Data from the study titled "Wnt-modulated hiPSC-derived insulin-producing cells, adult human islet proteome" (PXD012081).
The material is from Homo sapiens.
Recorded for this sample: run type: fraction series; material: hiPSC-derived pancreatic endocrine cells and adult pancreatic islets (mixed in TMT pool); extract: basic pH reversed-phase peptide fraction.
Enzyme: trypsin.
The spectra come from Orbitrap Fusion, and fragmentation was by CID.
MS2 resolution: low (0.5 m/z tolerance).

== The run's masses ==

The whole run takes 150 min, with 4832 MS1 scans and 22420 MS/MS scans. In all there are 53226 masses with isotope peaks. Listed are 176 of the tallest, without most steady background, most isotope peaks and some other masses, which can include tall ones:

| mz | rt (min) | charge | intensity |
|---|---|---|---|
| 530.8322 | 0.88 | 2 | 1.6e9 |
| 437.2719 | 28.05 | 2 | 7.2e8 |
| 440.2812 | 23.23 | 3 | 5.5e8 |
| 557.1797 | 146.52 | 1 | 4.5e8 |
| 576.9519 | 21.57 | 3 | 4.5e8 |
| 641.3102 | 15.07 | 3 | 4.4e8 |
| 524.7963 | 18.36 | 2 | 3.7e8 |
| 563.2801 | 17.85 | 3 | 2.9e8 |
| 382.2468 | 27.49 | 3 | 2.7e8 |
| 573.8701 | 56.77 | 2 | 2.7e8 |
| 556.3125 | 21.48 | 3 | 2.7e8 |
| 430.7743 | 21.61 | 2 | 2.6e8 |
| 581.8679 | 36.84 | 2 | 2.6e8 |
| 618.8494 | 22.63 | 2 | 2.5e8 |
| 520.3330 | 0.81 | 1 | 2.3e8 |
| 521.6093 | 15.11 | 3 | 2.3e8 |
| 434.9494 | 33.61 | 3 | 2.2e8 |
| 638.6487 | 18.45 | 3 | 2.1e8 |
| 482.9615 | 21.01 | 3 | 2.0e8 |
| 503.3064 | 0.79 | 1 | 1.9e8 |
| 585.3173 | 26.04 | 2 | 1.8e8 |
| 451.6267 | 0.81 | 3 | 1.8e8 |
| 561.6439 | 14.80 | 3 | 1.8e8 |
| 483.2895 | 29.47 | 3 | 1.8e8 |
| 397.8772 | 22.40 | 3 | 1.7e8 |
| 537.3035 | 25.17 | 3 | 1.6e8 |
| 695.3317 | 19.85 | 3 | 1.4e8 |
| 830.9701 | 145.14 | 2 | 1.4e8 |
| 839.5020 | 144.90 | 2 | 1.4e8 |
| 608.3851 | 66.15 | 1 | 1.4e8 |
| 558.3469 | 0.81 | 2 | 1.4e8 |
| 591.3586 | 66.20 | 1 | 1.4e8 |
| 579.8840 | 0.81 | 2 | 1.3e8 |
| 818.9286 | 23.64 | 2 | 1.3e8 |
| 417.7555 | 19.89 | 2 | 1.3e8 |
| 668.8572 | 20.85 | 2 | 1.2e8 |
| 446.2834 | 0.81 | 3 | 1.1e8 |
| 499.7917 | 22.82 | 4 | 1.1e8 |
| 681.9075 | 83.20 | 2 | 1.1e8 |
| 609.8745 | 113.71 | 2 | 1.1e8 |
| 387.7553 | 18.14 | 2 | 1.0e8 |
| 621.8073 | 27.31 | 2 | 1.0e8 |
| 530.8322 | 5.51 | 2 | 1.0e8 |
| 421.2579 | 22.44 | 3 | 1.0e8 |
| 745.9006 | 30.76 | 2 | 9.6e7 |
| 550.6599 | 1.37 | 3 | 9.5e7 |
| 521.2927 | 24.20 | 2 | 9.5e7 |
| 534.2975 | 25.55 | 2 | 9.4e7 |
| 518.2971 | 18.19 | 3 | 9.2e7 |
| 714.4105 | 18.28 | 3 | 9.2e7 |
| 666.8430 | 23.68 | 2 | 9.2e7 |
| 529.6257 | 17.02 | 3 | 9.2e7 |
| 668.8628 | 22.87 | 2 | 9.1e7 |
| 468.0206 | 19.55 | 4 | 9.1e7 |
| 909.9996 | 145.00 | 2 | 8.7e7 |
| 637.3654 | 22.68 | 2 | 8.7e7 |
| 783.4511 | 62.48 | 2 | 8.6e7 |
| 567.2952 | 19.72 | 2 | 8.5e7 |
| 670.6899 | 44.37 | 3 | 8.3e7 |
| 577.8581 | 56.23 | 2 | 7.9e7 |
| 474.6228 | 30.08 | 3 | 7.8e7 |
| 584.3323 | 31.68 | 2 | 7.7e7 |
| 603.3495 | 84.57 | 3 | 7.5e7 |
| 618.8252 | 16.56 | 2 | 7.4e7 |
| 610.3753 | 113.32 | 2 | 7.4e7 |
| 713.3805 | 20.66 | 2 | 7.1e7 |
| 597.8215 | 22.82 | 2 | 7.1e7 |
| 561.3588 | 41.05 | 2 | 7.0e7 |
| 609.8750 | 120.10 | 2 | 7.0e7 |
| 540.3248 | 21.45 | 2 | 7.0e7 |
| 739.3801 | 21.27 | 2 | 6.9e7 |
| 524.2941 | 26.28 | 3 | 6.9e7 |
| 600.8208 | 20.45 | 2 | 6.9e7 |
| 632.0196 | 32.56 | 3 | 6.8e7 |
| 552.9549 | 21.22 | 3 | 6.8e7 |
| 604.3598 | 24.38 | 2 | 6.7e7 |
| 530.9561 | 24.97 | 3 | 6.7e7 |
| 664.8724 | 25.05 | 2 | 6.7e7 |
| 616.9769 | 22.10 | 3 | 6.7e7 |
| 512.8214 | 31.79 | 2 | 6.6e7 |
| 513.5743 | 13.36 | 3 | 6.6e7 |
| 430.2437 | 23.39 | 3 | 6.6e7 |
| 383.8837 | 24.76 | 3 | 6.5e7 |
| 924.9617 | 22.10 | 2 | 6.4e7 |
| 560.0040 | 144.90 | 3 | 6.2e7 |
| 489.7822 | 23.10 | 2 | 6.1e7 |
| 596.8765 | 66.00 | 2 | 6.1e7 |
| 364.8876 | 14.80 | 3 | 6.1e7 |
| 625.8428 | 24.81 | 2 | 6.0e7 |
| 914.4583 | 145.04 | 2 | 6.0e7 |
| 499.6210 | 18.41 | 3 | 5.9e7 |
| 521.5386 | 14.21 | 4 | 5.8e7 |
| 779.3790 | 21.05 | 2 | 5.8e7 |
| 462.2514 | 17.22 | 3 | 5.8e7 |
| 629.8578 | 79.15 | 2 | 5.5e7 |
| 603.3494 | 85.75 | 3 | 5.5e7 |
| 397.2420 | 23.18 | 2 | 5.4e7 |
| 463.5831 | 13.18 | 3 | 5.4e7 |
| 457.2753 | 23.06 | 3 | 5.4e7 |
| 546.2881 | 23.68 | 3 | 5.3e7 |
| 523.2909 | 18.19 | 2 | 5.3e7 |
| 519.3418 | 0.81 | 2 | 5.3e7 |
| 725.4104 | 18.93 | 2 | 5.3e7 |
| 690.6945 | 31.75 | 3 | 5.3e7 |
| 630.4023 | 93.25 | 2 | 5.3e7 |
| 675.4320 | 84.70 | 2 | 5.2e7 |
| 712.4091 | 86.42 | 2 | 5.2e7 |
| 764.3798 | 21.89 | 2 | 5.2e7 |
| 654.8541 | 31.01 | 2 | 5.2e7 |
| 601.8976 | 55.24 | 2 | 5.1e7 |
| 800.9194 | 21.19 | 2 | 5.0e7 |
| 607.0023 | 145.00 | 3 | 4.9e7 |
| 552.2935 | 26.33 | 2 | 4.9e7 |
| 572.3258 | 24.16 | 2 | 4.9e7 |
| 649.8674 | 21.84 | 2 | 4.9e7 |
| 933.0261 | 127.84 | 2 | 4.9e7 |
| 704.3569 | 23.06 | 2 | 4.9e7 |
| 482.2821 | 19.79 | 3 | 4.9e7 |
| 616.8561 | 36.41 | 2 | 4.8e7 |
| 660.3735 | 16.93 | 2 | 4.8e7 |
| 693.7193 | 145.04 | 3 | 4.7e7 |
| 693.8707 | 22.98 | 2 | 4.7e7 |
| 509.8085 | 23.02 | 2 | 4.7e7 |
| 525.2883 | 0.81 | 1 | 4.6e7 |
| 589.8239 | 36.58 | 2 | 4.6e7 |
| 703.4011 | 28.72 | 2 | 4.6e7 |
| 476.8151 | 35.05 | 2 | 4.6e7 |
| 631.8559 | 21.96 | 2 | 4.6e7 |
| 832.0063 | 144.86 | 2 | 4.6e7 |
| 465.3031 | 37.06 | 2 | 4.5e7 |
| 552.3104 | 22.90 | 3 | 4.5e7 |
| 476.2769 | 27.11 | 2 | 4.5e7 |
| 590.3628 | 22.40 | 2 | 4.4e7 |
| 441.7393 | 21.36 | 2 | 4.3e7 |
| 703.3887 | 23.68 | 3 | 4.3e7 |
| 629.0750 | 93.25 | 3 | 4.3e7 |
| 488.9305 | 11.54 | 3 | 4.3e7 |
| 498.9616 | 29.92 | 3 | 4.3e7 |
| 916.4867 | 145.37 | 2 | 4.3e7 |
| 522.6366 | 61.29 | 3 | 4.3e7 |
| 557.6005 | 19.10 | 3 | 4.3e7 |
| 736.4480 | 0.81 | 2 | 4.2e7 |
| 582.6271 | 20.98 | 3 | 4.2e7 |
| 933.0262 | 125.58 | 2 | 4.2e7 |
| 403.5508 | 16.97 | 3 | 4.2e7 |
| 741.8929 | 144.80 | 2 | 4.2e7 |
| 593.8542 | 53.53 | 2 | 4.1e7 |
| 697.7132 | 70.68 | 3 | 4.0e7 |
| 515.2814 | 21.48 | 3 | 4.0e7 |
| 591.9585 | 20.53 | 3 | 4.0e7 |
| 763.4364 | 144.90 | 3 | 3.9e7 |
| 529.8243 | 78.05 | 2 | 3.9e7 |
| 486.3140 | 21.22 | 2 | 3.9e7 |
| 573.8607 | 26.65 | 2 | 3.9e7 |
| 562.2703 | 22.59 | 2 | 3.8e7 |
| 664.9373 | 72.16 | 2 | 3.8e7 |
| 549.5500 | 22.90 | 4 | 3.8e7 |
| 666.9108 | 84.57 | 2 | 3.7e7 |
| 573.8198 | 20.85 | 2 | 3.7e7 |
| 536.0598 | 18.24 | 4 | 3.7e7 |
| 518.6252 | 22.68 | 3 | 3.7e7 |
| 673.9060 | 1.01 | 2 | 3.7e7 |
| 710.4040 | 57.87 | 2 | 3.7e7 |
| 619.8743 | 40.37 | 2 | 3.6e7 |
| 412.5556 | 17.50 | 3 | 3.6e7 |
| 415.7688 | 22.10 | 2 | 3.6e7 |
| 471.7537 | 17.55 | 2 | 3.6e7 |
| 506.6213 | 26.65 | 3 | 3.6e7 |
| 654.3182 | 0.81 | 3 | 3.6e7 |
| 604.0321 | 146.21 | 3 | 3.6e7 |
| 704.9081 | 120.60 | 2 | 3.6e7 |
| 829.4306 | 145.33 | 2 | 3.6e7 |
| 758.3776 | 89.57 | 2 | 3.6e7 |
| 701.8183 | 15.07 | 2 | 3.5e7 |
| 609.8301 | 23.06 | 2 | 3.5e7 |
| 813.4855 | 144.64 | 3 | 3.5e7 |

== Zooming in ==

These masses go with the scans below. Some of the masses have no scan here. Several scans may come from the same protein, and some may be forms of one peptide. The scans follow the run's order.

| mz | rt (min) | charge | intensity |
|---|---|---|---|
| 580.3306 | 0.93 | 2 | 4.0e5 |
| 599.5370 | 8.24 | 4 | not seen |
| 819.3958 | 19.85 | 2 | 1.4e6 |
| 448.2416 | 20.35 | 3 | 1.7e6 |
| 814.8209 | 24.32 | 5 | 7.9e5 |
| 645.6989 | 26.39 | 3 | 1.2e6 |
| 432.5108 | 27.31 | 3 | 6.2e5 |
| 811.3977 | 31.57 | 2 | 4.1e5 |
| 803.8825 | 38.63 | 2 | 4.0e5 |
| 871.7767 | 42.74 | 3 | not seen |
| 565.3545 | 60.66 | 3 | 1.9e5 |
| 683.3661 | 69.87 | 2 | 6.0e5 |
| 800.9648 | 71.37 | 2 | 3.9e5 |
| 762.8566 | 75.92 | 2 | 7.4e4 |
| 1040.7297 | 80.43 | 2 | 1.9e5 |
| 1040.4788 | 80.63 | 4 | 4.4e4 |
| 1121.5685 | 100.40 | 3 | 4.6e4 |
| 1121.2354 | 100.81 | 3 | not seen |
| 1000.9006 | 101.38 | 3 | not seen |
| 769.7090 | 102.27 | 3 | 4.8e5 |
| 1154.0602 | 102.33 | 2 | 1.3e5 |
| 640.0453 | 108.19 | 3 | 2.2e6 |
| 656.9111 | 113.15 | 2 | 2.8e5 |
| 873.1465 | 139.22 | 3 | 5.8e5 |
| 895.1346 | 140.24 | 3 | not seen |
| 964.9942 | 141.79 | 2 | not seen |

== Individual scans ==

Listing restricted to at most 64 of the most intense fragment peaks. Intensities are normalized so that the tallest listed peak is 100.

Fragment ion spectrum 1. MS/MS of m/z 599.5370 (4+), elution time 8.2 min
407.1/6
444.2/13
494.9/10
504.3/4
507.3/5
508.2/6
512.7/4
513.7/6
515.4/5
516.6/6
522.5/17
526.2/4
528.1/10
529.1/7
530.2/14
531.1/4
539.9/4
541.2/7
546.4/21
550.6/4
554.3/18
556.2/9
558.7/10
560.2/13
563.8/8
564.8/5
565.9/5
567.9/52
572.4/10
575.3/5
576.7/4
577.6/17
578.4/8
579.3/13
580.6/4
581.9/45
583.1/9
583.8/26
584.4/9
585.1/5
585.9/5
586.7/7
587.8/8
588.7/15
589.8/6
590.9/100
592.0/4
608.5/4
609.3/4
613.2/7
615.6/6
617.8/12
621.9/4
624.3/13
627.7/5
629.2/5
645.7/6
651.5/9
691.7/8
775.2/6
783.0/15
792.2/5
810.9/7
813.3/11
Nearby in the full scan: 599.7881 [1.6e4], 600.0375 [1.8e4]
Match: [TMT6plex]-SQDSQHTPHSM[Oxidation]TPSNATAPR, 99%
From: B-cell CLL/lymphoma 9 protein (BCL9, O00512)
Interpreted peaks: 444.2 is y(4), 813.3 is y(8), 560.2 is b(3), 775.2 is b(5), 624.3 is b(9)++, 783.0 is b(12)-H2O++

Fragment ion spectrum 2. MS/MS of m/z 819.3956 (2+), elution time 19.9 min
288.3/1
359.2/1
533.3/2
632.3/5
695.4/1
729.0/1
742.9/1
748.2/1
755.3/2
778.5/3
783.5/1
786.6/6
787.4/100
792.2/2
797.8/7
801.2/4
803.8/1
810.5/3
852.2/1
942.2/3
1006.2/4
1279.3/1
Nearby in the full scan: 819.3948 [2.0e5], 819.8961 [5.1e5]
Match: [TMT6plex]-ESSVPM[Oxidation]C[Carbamidomethyl]QGELR, 90%
From: Prolyl 3-hydroxylase OGFOD1 (OGFOD1, Q8N543)
Interpreted peaks: 1006.2 is y(8), 359.2 is b(1), 533.3 is b(3), 632.3 is b(4), 810.5 is p-H2O++

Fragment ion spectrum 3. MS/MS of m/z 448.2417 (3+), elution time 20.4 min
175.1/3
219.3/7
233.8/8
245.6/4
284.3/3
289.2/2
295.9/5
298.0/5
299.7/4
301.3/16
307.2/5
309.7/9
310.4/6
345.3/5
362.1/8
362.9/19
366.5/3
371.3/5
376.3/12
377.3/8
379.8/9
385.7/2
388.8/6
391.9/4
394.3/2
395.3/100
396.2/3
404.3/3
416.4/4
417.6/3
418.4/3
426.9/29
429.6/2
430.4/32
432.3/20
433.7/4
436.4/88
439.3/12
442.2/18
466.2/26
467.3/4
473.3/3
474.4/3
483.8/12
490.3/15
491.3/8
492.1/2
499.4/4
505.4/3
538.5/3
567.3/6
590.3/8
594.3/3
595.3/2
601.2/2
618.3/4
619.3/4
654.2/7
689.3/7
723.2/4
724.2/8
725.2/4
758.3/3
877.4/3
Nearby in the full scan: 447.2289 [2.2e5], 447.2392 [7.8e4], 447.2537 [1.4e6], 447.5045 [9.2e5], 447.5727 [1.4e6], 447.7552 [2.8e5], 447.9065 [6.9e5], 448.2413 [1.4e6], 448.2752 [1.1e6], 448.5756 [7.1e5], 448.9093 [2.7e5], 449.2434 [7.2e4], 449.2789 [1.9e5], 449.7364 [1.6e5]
Match: [TMT6plex]-SLC[Carbamidomethyl]VSTPGHR, 99%
From: GPI-anchor transamidase (PIGK, Q92643)
Interpreted peaks: 175.1 is y(1), 466.2 is y(4), 233.8 is y(4)++, 567.3 is y(5), 284.3 is y(5)++, 654.2 is y(6), 590.3 is b(3), 689.3 is b(4), 877.4 is b(6), 439.3 is b(6)++, 379.8 is b(5)-H2O++, 289.2 is a(1), 430.4 is b(6)-H2O++ or b(2), 442.2 is p-H2O+++, 467.3 is y(4) isotope

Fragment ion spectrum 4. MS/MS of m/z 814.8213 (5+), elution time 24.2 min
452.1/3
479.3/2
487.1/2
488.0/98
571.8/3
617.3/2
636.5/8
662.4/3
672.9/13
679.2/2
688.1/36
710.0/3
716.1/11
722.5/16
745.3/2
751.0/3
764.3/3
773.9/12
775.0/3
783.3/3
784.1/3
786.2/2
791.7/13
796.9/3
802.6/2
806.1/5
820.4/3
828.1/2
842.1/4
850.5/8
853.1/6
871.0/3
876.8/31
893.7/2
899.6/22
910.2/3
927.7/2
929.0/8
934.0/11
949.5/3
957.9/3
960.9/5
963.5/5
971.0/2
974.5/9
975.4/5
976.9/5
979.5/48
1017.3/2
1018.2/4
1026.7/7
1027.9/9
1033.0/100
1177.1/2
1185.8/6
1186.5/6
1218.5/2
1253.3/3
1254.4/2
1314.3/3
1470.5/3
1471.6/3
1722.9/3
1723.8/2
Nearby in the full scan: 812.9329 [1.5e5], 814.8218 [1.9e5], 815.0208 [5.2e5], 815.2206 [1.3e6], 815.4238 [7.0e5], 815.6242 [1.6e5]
Match: [TMT6plex]-QGSK[TMT6plex]DPAEGDGAQPEETPRDGDK[TMT6plex]PEETQGK[TMT6plex], 99%
From: Neutral alpha-glucosidase AB (GANAB, Q14697)
Interpreted peaks: 662.4 is y(4), 688.1 is y(8)++, 773.9 is y(10)++, 716.1 is y(15)+++, 1314.3 is y(20)++, 876.8 is y(20)+++, 934.0 is y(22)+++, 1033.0 is y(25)+++, 974.5 is b(5), 488.0 is b(5)++, 636.5 is b(8)++, 722.5 is b(10)++, 751.0 is b(11)++, 850.5 is b(13)++, 963.5 is b(15)++, 1027.9 is b(16)++, 975.4 is b(5) isotope

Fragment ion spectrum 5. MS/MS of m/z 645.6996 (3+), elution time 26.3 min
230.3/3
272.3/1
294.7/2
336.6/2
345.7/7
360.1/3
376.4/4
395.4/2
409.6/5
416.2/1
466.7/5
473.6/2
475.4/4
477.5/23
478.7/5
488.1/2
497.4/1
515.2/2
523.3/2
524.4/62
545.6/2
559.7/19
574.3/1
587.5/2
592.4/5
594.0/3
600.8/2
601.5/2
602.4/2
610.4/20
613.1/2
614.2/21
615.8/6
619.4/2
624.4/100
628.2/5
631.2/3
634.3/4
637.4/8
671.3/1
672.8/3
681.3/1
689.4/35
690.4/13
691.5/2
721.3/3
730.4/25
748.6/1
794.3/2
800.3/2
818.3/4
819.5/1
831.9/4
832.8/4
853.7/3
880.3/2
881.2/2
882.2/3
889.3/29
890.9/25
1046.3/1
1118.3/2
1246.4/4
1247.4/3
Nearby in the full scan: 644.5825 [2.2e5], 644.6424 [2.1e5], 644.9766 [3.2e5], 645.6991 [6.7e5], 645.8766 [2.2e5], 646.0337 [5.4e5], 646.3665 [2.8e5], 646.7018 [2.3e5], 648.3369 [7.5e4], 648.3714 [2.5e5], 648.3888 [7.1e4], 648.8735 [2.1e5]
Match: [TMT6plex]-K[TMT6plex]MVNDAEPDTK[TMT6plex], 99%
From: ATP-dependent RNA helicase DDX18 (DDX18, Q9NVP1)
Interpreted peaks: 376.4 is y(1), 477.5 is y(2), 592.4 is y(3), 689.4 is y(4), 818.3 is y(5), 889.3 is y(6), 730.4 is b(9)++, 559.7 is y(8)++ or b(6)++, 819.5 is y(5) isotope

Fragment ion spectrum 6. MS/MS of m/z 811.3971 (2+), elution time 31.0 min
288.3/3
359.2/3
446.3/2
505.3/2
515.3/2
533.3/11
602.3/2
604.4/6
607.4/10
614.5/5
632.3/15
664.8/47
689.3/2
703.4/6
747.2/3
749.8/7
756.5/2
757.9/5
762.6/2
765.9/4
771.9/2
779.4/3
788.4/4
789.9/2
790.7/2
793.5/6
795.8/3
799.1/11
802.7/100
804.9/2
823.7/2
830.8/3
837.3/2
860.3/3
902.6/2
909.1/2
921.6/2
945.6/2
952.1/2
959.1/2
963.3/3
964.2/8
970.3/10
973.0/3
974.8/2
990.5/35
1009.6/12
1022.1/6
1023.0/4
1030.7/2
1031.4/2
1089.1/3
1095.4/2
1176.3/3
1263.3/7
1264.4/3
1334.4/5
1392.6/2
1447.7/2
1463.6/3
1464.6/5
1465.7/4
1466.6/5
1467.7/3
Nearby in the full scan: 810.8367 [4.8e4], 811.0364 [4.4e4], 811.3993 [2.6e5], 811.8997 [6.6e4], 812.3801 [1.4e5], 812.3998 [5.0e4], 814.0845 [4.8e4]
Relative to scan 2, the neutral mass is about 16.00 Da lighter. Recurring here: that scan's b(1), b(3) and b(4). Shifted by that mass: that scan's y(8) to 990.5.
Match: [TMT6plex]-ESSVPMC[Carbamidomethyl]QGELR, 99%
From: Prolyl 3-hydroxylase OGFOD1 (OGFOD1, Q8N543)
Interpreted peaks: 288.3 is y(2), 602.3 is y(5), 990.5 is y(8), 359.2 is b(1), 446.3 is b(2), 533.3 is b(3), 632.3 is b(4), 860.3 is b(6), 1447.7 is b(11), 515.3 is b(3)-H2O, 614.5 is b(4)-H2O, 505.3 is a(3), 604.4 is a(4), 802.7 is p-H2O++

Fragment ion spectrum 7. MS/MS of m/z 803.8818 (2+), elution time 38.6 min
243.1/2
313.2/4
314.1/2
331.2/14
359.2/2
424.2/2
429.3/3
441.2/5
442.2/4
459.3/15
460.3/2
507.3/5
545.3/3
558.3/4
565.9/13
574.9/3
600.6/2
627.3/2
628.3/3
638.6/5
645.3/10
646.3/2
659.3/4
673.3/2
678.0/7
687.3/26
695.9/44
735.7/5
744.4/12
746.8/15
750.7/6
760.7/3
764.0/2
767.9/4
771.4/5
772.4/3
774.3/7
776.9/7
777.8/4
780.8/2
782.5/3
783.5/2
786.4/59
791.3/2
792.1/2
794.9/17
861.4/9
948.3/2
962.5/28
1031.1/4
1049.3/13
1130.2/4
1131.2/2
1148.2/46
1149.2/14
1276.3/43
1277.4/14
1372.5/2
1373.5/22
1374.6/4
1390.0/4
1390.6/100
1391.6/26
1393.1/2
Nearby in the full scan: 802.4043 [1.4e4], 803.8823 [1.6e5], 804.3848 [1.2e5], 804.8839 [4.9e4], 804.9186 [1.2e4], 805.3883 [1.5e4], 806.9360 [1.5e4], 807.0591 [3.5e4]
Match: [TMT6plex]-EWNDSTSVQNPT, 99%
From: Deoxynucleoside triphosphate triphosphohydrolase SAMHD1 (SAMHD1, Q9Y3Z3)
Interpreted peaks: 459.3 is y(4), 558.3 is y(5), 645.3 is y(6), 948.3 is y(9), 359.2 is b(1), 545.3 is b(2), 659.3 is b(3), 774.3 is b(4), 861.4 is b(5), 962.5 is b(6), 1049.3 is b(7), 1148.2 is b(8), 1276.3 is b(9), 1390.6 is b(10), 313.2 is y(3)-H2O, 441.2 is y(4)-H2O, 627.3 is y(6)-H2O, 628.3 is y(6)-NH3, 1373.5 is b(10)-NH3, 331.2 is y(3) or a(1), 794.9 is p-H2O++, 460.3 is y(4) isotope, 646.3 is y(6) isotope, 1149.2 is b(8) isotope, 1277.4 is b(9) isotope, 1374.6 is b(10)-NH3 isotope, 1391.6 is b(10) isotope

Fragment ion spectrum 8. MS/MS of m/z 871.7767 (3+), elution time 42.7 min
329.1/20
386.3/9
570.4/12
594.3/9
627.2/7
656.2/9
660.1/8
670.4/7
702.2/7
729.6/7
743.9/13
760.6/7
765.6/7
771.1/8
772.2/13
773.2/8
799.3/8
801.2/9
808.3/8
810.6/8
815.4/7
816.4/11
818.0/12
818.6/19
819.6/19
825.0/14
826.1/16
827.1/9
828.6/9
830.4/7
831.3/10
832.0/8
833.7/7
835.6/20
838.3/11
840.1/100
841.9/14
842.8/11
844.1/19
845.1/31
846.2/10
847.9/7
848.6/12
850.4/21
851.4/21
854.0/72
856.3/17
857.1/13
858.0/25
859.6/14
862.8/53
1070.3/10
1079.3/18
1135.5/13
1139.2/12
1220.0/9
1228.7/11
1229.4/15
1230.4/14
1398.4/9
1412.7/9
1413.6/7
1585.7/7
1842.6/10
Match: [TMT6plex]-NLHQSNFSLSGAQIDDNNPRR picked at isotope +1, 45% / [TMT6plex]-NLHQSN[Deamidated]FSLSGAQIDDNNPRR, 5%
Deamidation and a 13C precursor both add about 1 Da.
From: Dihydropyrimidinase-related protein 1 (CRMP1, Q14194), if the peptide is right
Interpreted peaks for the first candidate: 656.2 is y(5), 386.3 is y(6)++, 772.2 is y(14)++, 845.1 is y(15)++, 1135.5 is y(20)++, 594.3 is b(3), 743.9 is b(12)++, 1220.0 is b(20)++, 670.4 is b(10)-H2O++, 1070.3 is b(7) or y(19)-NH3++

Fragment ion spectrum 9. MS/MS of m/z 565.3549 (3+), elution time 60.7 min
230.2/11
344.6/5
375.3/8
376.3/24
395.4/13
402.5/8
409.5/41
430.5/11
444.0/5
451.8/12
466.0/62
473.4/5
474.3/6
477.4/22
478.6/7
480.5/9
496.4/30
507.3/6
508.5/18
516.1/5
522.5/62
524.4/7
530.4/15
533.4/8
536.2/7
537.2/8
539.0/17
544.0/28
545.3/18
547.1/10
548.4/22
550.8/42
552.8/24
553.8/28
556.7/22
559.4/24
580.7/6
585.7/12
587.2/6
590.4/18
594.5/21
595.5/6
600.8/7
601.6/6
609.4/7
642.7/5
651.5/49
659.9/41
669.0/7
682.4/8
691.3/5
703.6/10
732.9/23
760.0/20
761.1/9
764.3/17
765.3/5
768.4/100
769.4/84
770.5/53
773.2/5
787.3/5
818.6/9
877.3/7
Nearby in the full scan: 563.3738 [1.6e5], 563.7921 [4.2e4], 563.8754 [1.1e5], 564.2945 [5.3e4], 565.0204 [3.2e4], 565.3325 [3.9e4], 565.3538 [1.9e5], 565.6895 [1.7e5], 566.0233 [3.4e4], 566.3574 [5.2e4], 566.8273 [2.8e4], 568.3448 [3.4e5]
Match: [TMT6plex]-TK[TMT6plex]ELIGSMK[TMT6plex], 99%
From: U3 small nucleolar RNA-associated protein 18 homolog (UTP18, Q9Y5J1)
Interpreted peaks: 376.3 is y(1), 594.5 is y(3), 651.5 is y(4), 409.5 is b(3)++, 466.0 is b(4)++, 522.5 is b(5)++, 550.8 is b(6)++, 659.9 is b(8)++, 585.7 is b(7)-H2O++, 595.5 is y(3) isotope

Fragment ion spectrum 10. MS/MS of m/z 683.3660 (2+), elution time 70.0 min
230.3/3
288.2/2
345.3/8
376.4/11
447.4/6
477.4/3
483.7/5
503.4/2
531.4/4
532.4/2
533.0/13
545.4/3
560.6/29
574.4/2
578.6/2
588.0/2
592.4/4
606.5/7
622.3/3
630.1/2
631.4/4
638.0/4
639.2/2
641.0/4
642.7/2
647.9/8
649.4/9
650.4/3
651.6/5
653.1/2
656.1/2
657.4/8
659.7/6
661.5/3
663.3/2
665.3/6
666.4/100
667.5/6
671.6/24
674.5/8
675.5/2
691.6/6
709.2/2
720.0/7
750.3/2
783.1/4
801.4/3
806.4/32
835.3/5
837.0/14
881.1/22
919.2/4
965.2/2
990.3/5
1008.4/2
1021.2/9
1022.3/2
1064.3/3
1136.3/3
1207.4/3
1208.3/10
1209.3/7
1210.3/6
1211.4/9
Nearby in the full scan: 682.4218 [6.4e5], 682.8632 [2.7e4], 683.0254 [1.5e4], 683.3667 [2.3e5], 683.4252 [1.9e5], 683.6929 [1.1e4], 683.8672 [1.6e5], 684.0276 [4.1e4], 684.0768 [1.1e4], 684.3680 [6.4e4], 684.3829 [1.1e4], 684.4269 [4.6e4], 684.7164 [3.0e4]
Match: [TMT6plex]-DWC[Carbamidomethyl]DLAK[TMT6plex], 99%
From: DNA polymerase alpha catalytic subunit (POLA1, P09884)
Interpreted peaks: 376.4 is y(1), 447.4 is y(2), 560.6 is y(3), 345.3 is b(1), 531.4 is b(2), 691.6 is b(3), 806.4 is b(4), 657.4 is y(4)-H2O, 503.4 is a(2), 663.3 is a(3), 674.5 is p-H2O++

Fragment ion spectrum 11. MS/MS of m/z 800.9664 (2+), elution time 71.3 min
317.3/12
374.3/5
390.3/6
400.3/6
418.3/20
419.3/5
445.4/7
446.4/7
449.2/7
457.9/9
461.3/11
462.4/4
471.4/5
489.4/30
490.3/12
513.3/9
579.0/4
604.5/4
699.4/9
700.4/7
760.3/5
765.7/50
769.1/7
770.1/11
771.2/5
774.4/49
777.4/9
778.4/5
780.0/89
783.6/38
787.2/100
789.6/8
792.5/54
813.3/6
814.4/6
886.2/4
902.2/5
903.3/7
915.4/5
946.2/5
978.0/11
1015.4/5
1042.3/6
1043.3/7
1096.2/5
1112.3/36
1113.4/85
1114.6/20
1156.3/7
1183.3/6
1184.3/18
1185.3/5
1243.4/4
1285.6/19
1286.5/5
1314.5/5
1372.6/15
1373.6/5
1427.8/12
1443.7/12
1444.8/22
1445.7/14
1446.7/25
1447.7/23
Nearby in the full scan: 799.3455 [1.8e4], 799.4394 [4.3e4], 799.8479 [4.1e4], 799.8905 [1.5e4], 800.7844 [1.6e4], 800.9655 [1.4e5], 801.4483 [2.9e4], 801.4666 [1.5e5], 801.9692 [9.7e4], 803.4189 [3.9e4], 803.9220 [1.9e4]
Match: [TMT6plex]-STAPLNTQISALR, 99%
From: B-cell CLL/lymphoma 9 protein (BCL9, O00512)
Interpreted peaks: 1112.3 is y(10), 317.3 is b(1), 418.3 is b(2), 489.4 is b(3), 699.4 is b(5), 400.3 is b(2)-H2O, 471.4 is b(3)-H2O, 390.3 is a(2), 461.3 is a(3), 419.3 is b(2) isotope, 490.3 is b(3) isotope

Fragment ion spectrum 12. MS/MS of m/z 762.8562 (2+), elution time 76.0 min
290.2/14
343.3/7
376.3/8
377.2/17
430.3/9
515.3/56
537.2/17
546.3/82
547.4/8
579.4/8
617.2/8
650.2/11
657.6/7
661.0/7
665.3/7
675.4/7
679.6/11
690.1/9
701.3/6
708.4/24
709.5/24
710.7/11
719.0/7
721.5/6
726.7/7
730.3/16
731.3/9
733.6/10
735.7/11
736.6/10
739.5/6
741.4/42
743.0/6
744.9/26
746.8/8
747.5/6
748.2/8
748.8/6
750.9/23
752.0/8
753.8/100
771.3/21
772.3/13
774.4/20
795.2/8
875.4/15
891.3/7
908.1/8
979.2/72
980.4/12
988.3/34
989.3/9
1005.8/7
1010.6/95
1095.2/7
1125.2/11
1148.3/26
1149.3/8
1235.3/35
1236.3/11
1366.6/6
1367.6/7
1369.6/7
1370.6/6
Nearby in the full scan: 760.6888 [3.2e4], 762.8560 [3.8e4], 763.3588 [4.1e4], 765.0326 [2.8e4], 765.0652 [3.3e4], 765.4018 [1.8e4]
Match: [TMT6plex]-C[Carbamidomethyl]GVPMTLC[Carbamidomethyl]SPSS, 99%
From: Tripartite motif-containing protein 5 (TRIM5, Q9C035)
Interpreted peaks: 290.2 is y(3), 377.2 is y(4), 537.2 is y(5), 650.2 is y(6), 979.2 is y(9), 546.3 is b(3), 774.4 is b(5), 875.4 is b(6), 988.3 is b(7), 1148.3 is b(8), 1235.3 is b(9), 753.8 is p-H2O++, 547.4 is b(3) isotope, 980.4 is y(9) isotope, 989.3 is b(7) isotope, 1149.3 is b(8) isotope, 1236.3 is b(9) isotope

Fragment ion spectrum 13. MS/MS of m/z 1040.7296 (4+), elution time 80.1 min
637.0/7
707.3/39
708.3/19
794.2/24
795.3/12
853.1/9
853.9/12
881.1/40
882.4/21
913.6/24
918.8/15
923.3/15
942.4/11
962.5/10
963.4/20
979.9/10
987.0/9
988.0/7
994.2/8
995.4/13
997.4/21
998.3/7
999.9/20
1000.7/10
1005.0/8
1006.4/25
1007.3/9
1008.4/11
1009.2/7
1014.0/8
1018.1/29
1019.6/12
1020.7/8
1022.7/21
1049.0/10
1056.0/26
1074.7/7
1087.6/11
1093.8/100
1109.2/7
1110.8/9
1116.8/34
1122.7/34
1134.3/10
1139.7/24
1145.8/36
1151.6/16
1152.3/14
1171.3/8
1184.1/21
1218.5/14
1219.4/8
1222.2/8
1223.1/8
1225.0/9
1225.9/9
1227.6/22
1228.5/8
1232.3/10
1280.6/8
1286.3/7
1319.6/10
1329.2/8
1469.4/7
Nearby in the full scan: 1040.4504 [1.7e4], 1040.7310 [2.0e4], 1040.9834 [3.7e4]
Match: [TMT6plex]-LRNEDYHDYSSTDVSPEESPSEGLNNLSSPGSYQR picked at isotope +1, 80% / [TMT6plex]-LRNEDYHDYSSTDVSPEESPSEGLNN[Deamidated]LSSPGSYQR, 5% / [TMT6plex]-LRNEDYHDYSSTDVSPEESPSEGLNNLSSPGSYQ[Deamidated]R, 5%
Deamidation and a 13C precursor both add about 1 Da.
From: Proton-coupled amino acid transporter 1 (SLC36A1, Q7Z2H8)
Interpreted peaks for the first candidate: 707.3 is y(6), 794.2 is y(7), 881.1 is y(8), 994.2 is y(9), 1222.2 is y(11), 1074.7 is y(20)++, 1225.0 is y(23)++, 1006.4 is b(15)++, 1227.6 is b(19)++, 1469.4 is b(24)++, 1093.8 is b(27)+++, 1122.7 is b(28)+++, 1151.6 is b(29)+++, 1286.3 is b(33)+++, 1218.5 is b(19)-H2O++, 1184.1 is b(18)++ or b(30)+++, 1319.6 is b(21)++ or y(25)++, 708.3 is y(6) isotope, 795.3 is y(7) isotope

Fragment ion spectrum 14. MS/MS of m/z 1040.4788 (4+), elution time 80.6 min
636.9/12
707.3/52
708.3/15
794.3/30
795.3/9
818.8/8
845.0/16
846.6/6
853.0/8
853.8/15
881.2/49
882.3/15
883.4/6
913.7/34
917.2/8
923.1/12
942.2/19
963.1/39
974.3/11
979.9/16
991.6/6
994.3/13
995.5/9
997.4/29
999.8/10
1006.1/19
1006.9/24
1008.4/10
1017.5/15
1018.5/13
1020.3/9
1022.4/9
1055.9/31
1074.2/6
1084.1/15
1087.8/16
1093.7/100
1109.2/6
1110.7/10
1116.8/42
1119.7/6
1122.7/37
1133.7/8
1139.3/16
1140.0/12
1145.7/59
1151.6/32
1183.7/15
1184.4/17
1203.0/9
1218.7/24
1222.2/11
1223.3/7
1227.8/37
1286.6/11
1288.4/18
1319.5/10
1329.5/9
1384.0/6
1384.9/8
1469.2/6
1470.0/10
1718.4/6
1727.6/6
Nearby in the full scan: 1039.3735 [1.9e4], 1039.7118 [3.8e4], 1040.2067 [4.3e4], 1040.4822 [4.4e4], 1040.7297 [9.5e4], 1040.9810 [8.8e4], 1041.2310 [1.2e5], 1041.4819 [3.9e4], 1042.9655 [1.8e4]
Match: [TMT6plex]-LRNEDYHDYSSTDVSPEESPSEGLNNLSSPGSYQR, 99%
From: Proton-coupled amino acid transporter 1 (SLC36A1, Q7Z2H8)
Interpreted peaks: 707.3 is y(6), 794.3 is y(7), 881.2 is y(8), 994.3 is y(9), 1140.0 is y(31)+++, 1020.3 is b(6), 636.9 is b(8)++, 913.7 is b(13)++, 963.1 is b(14)++, 1119.7 is b(17)++, 1184.4 is b(18)++, 1227.8 is b(19)++, 818.8 is b(19)+++, 1384.0 is b(22)++, 923.1 is b(22)+++, 942.2 is b(23)+++, 1469.2 is b(24)++, 979.9 is b(24)+++, 1055.9 is b(26)+++, 1093.7 is b(27)+++, 1122.7 is b(28)+++, 1151.6 is b(29)+++, 1203.0 is b(31)+++, 1110.7 is b(17)-H2O++, 1218.7 is b(19)-H2O++, 1319.5 is b(21)++ or y(25)++, 708.3 is y(6) isotope, 795.3 is y(7) isotope, 882.3 is y(8) isotope, 995.5 is y(9) isotope

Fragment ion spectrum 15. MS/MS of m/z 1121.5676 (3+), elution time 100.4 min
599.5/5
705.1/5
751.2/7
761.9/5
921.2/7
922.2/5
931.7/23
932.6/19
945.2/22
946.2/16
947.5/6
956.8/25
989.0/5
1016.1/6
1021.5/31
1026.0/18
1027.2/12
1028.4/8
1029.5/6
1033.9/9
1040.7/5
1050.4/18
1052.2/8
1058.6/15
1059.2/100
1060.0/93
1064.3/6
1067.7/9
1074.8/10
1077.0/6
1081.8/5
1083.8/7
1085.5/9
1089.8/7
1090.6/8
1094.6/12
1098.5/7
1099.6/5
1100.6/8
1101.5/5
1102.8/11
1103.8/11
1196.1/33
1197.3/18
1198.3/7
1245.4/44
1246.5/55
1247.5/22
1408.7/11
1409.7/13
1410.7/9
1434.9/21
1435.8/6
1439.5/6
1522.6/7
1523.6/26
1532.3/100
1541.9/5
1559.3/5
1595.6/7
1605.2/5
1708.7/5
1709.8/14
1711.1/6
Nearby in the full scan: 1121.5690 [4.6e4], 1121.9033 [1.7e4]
Match: [TMT6plex]-APPPPPVSSGEPPTLGENPDGLSQEQLEHR picked at isotope +1, 50% / [TMT6plex]-APPPPPVSSGEPPTLGENPDGLSQEQ[Deamidated]LEHR, 15% / [TMT6plex]-APPPPPVSSGEPPTLGENPDGLSQ[Deamidated]EQLEHR, 15%
From: B-cell CLL/lymphoma 9 protein (BCL9, O00512)
Interpreted peaks for the first candidate: 1408.7 is y(12), 1708.7 is y(15), 1059.2 is y(19)++, 1196.1 is y(22)++, 956.8 is y(27)+++, 989.0 is y(28)+++, 1021.5 is y(29)+++, 1245.4 is b(11), 1439.5 is b(13), 1026.0 is b(19)++, 1098.5 is b(10)-H2O, 1050.4 is y(19)-NH3++ or y(19)-H2O++, 1099.6 is b(10)-H2O isotope, 1409.7 is y(12) isotope

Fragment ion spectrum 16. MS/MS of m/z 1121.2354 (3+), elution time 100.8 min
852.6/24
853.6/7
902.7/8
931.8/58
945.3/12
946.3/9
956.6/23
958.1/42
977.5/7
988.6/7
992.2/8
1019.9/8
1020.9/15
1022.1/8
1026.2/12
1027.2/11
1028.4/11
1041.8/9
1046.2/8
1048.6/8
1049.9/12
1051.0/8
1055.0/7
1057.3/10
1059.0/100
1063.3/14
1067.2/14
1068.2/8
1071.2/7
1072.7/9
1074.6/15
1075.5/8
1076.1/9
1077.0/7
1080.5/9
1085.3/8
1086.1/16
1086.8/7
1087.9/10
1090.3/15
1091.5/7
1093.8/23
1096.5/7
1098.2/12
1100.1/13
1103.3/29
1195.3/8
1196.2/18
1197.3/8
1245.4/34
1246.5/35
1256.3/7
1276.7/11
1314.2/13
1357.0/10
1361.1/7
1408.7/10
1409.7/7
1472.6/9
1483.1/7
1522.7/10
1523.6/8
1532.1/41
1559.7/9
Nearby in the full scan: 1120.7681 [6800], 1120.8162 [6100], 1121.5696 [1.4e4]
Match: [TMT6plex]-APPPPPVSSGEPPTLGENPDGLSQEQLEHR, 60%
From: B-cell CLL/lymphoma 9 protein (BCL9, O00512), if the peptide is right
Interpreted peaks: 1026.2 is y(8), 1196.2 is y(10), 1059.0 is y(19)++, 1195.3 is y(22)++, 956.6 is y(27)+++, 1245.4 is b(11), 977.5 is b(18)++, 1197.3 is y(10) isotope

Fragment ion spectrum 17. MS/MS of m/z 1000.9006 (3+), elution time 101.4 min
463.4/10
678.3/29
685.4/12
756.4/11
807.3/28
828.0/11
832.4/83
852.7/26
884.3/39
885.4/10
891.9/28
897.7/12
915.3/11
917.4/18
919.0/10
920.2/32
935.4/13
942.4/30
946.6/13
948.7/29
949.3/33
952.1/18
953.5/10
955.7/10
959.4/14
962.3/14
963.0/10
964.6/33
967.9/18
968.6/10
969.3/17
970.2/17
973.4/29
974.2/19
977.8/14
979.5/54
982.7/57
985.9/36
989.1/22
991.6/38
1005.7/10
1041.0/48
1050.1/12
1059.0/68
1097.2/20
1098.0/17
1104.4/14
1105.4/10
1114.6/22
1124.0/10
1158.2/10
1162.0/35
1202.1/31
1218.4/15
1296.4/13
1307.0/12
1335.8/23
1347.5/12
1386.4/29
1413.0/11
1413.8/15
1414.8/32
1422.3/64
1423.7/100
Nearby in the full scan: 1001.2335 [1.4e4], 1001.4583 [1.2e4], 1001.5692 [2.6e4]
Match: [TMT6plex]-TGPLSAQPSVEK[TMT6plex]ENLAIESQSK[TMT6plex], 99%
From: Centromere protein U (CENPU, Q71F23)
Interpreted peaks: 678.3 is y(4), 807.3 is y(5), 920.2 is y(6), 1104.4 is y(8), 1347.5 is y(10), 852.7 is y(11)++, 917.4 is y(12)++, 1059.0 is y(15)++, 1202.1 is y(18)++, 1307.0 is y(20)++, 1335.8 is y(21)++, 685.4 is b(5), 756.4 is b(6), 884.3 is b(7), 1296.4 is b(11), 891.9 is b(13)++, 949.3 is b(14)++, 1005.7 is b(15)++, 1041.0 is b(16)++, 1162.0 is b(18)++, 973.4 is y(7)-H2O, 1050.1 is y(15)-H2O++, 885.4 is b(7) isotope, 1105.4 is y(8) isotope

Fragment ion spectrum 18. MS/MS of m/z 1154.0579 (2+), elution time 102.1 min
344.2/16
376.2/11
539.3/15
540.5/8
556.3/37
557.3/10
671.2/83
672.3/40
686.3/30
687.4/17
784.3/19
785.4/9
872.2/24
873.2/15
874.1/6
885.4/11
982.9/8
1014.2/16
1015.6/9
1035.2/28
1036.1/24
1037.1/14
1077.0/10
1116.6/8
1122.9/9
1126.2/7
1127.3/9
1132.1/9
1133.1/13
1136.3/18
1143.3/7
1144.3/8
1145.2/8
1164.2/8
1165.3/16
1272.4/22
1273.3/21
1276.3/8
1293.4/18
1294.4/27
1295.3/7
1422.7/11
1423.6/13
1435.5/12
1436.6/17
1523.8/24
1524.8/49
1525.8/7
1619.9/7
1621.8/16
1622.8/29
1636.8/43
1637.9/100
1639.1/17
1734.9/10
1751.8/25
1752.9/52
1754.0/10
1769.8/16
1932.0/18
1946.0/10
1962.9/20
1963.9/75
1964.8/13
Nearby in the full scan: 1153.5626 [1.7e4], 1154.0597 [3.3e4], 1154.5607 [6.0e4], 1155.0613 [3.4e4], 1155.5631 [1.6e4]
Match: [TMT6plex]-NPDDITQ[Deamidated]EEYGEFYK[TMT6plex], 98%
From: Heat shock protein HSP 90-beta (HSP90AB1, P08238)
Interpreted peaks: 376.2 is y(1), 539.3 is y(2), 686.3 is y(3), 872.2 is y(5), 1035.2 is y(6), 1293.4 is y(8), 1422.7 is y(9), 1523.8 is y(10), 1636.8 is y(11), 1751.8 is y(12), 1963.9 is y(14), 344.2 is b(1), 556.3 is b(3), 671.2 is b(4), 784.3 is b(5), 885.4 is b(6), 1143.3 is b(8), 1272.4 is b(9), 1435.5 is b(10), 1621.8 is b(12), 1932.0 is b(14), 1619.9 is y(11)-NH3, 1126.2 is b(8)-NH3, 1145.2 is p-H2O++, 557.3 is b(3) isotope, 672.3 is b(4) isotope, 687.4 is y(3) isotope, 785.4 is b(5) isotope, 873.2 is y(5) isotope, 1273.3 is b(9) isotope, 1964.8 is y(14) isotope

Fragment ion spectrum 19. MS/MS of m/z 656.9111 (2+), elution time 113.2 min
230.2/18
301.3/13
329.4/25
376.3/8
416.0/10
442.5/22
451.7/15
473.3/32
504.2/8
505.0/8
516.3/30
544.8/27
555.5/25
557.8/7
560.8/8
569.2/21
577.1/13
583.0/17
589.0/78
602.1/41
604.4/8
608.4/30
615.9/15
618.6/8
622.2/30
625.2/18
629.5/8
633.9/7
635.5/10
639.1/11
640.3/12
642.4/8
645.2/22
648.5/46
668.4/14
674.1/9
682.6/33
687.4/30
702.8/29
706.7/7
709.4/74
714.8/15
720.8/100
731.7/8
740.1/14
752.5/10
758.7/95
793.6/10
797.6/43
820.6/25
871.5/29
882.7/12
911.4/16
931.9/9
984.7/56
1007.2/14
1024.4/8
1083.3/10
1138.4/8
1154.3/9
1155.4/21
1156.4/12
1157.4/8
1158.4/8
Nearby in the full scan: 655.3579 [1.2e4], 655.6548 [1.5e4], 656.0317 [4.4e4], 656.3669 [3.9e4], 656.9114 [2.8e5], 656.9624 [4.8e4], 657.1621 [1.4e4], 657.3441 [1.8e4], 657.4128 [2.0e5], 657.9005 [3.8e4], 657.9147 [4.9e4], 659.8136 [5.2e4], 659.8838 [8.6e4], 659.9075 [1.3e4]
Match: [TMT6plex]-VILLENLNR, 99%
From: Cullin-9 (CUL9, Q8IWT3)
Interpreted peaks: 516.3 is y(4), 645.2 is y(5), 758.7 is y(6), 871.5 is y(7), 984.7 is y(8), 329.4 is b(1), 442.5 is b(2), 555.5 is b(3), 668.4 is b(4), 797.6 is b(5), 301.3 is a(1)

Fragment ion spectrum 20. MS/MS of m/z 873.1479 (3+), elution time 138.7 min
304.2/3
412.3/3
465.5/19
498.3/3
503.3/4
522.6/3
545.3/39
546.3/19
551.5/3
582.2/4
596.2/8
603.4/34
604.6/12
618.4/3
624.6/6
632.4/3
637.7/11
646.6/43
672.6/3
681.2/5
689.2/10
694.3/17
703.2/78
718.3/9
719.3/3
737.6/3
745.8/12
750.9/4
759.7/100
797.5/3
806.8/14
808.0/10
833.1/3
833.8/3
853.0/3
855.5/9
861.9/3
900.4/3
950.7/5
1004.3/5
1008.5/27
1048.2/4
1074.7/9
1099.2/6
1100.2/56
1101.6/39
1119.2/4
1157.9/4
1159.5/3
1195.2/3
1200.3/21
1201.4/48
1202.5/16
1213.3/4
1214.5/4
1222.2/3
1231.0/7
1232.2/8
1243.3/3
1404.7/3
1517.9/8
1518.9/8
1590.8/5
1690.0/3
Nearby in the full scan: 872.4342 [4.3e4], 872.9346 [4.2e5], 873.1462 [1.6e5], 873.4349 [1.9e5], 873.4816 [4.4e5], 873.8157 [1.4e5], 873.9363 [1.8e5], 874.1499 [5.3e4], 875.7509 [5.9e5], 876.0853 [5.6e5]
Match: [TMT6plex]-AVGK[TMT6plex]DNFTLIPEGVN[Deamidated]GIEER, 98%
From: Dihydropyrimidinase-related protein 1 (CRMP1, Q14194)
Interpreted peaks: 304.2 is y(2), 603.4 is y(5), 718.3 is y(6), 1100.2 is y(10), 465.5 is b(5)++, 522.6 is b(6)++, 596.2 is b(7)++, 646.6 is b(8)++, 1404.7 is b(9), 703.2 is b(9)++, 1517.9 is b(10), 759.7 is b(10)++, 950.7 is b(14)++, 1008.5 is b(15)++, 1157.9 is b(18)++, 1222.2 is b(19)++, 797.5 is b(4)-NH3, 604.6 is y(5) isotope, 719.3 is y(6) isotope, 1518.9 is b(10) isotope

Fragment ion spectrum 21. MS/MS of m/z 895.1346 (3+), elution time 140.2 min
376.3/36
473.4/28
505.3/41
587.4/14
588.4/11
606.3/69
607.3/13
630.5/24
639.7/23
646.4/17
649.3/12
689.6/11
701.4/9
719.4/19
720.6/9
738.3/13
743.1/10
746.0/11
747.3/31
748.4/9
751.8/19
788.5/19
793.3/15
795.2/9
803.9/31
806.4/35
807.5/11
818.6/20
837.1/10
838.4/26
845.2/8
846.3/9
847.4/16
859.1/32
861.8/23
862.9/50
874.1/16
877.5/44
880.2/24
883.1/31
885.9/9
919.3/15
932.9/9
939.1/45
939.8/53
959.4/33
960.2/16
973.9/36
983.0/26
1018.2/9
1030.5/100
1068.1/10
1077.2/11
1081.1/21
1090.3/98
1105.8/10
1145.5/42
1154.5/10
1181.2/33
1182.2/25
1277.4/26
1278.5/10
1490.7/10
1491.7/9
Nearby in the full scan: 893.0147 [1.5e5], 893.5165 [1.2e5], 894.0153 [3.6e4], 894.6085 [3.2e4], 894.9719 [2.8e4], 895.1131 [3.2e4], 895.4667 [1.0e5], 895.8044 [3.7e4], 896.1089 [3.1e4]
Match: [TMT6plex]-C[Carbamidomethyl]STAGSSPNSVSELSLASLTEK[TMT6plex], 99%
From: Cytospin-B (SPECC1, Q5M775)
Interpreted peaks: 376.3 is y(1), 505.3 is y(2), 606.3 is y(3), 719.4 is y(4), 806.4 is y(5), 877.5 is y(6), 1018.2 is y(18)++, 649.3 is b(4), 793.3 is b(6), 880.2 is b(7), 1277.4 is b(11), 639.7 is b(11)++, 747.3 is b(13)++, 803.9 is b(14)++, 847.4 is b(15)++, 939.8 is b(17)++, 983.0 is b(18)++, 1090.3 is b(20)++, 1154.5 is b(21)++, 701.4 is y(4)-H2O, 959.4 is b(8)-H2O, 630.5 is b(11)-H2O++, 738.3 is b(13)-H2O++, 838.4 is b(15)-H2O++, 973.9 is b(18)-H2O++, 1030.5 is b(19)-H2O++, 1081.1 is b(20)-H2O++, 1145.5 is b(21)-H2O++, 607.3 is y(3) isotope, 807.5 is y(5) isotope, 1278.5 is b(11) isotope

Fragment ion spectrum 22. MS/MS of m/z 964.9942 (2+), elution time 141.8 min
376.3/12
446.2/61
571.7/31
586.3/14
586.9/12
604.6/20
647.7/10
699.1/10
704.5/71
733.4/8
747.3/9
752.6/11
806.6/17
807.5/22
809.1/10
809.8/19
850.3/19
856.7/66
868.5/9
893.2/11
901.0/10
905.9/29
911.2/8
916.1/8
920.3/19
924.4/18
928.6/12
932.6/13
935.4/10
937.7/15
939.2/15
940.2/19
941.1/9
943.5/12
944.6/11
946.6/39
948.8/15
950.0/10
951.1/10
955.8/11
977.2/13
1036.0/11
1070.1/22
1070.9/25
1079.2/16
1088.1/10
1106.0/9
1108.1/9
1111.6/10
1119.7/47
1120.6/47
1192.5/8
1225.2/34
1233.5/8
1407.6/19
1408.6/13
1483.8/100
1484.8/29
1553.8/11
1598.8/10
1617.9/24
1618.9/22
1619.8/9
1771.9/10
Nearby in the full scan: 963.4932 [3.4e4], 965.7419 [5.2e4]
Match: [TMT6plex]-TN[Deamidated]GSFLWC[Carbamidomethyl]EVEK[TMT6plex], 98%
From: Activating signal cointegrator 1 complex subunit 3 (ASCC3, Q8N3C0)
Interpreted peaks: 376.3 is y(1), 604.6 is y(3), 733.4 is y(4), 893.2 is y(5), 1192.5 is y(7), 1483.8 is y(10), 1598.8 is y(11), 446.2 is b(2), 850.3 is b(6), 1553.8 is b(11), 586.3 is y(3)-H2O, 1407.6 is b(10)-NH3, 955.8 is p-H2O++, 1408.6 is b(10)-NH3 isotope, 1484.8 is y(10) isotope

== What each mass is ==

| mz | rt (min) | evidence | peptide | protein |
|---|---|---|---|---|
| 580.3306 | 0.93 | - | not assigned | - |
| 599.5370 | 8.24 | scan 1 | [TMT6plex]-SQDSQHTPHSM[Oxidation]TPSNATAPR | BCL9 |
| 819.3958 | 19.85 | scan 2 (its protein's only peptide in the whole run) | [TMT6plex]-ESSVPM[Oxidation]C[Carbamidomethyl]QGELR | OGFOD1 (rests on one peptide) |
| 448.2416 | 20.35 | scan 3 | [TMT6plex]-SLC[Carbamidomethyl]VSTPGHR | PIGK |
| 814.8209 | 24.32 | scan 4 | [TMT6plex]-QGSK[TMT6plex]DPAEGDGAQPEETPRDGDK[TMT6plex]PEETQGK[TMT6plex] | GANAB |
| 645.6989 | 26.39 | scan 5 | [TMT6plex]-K[TMT6plex]MVNDAEPDTK[TMT6plex] | DDX18 |
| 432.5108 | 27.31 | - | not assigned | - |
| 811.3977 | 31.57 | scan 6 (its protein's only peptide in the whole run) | [TMT6plex]-ESSVPMC[Carbamidomethyl]QGELR | OGFOD1 (rests on one peptide) |
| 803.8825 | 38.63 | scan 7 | [TMT6plex]-EWNDSTSVQNPT | SAMHD1 |
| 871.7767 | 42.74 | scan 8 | [TMT6plex]-NLHQSNFSLSGAQIDDNNPRR picked at isotope +1 (only a guess) | CRMP1, if the peptide is right |
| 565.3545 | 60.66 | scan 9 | [TMT6plex]-TK[TMT6plex]ELIGSMK[TMT6plex] | UTP18 |
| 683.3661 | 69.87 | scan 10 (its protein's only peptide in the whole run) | [TMT6plex]-DWC[Carbamidomethyl]DLAK[TMT6plex] | POLA1 (rests on one peptide) |
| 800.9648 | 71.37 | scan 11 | [TMT6plex]-STAPLNTQISALR | BCL9 |
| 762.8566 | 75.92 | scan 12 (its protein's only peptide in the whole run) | [TMT6plex]-C[Carbamidomethyl]GVPMTLC[Carbamidomethyl]SPSS | TRIM5 (rests on one peptide) |
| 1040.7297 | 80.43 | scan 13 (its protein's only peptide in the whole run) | [TMT6plex]-LRNEDYHDYSSTDVSPEESPSEGLNNLSSPGSYQR picked at isotope +1 (uncertain) | SLC36A1 (rests on one peptide) |
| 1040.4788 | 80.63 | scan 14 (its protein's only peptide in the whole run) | [TMT6plex]-LRNEDYHDYSSTDVSPEESPSEGLNNLSSPGSYQR | SLC36A1 (rests on one peptide) |
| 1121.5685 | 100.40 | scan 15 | [TMT6plex]-APPPPPVSSGEPPTLGENPDGLSQEQLEHR picked at isotope +1 (modification uncertain) | BCL9 |
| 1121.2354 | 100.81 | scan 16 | [TMT6plex]-APPPPPVSSGEPPTLGENPDGLSQEQLEHR (uncertain) | BCL9, if the peptide is right |
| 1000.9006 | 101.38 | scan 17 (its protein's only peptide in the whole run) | [TMT6plex]-TGPLSAQPSVEK[TMT6plex]ENLAIESQSK[TMT6plex] | CENPU (rests on one peptide) |
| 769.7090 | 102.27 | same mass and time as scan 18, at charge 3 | [TMT6plex]-NPDDITQ[Deamidated]EEYGEFYK[TMT6plex] | HSP90AB1 |
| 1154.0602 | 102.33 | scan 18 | [TMT6plex]-NPDDITQ[Deamidated]EEYGEFYK[TMT6plex] | HSP90AB1 |
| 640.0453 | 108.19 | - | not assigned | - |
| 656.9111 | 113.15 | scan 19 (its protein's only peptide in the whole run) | [TMT6plex]-VILLENLNR | CUL9 (rests on one peptide) |
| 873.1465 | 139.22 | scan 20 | [TMT6plex]-AVGK[TMT6plex]DNFTLIPEGVN[Deamidated]GIEER | CRMP1 |
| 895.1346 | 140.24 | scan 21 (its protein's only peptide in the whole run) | [TMT6plex]-C[Carbamidomethyl]STAGSSPNSVSELSLASLTEK[TMT6plex] | SPECC1 (rests on one peptide) |
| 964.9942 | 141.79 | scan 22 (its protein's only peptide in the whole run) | [TMT6plex]-TN[Deamidated]GSFLWC[Carbamidomethyl]EVEK[TMT6plex] | ASCC3 (rests on one peptide) |

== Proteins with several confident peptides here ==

- Scans 1, 11 and 15: 3 peptides of B-cell CLL/lymphoma 9 protein (BCL9, O00512). These scans cover residues 133-152, 216-228 and 330-359 of its 1426 residues. Scan 16 may belong here too.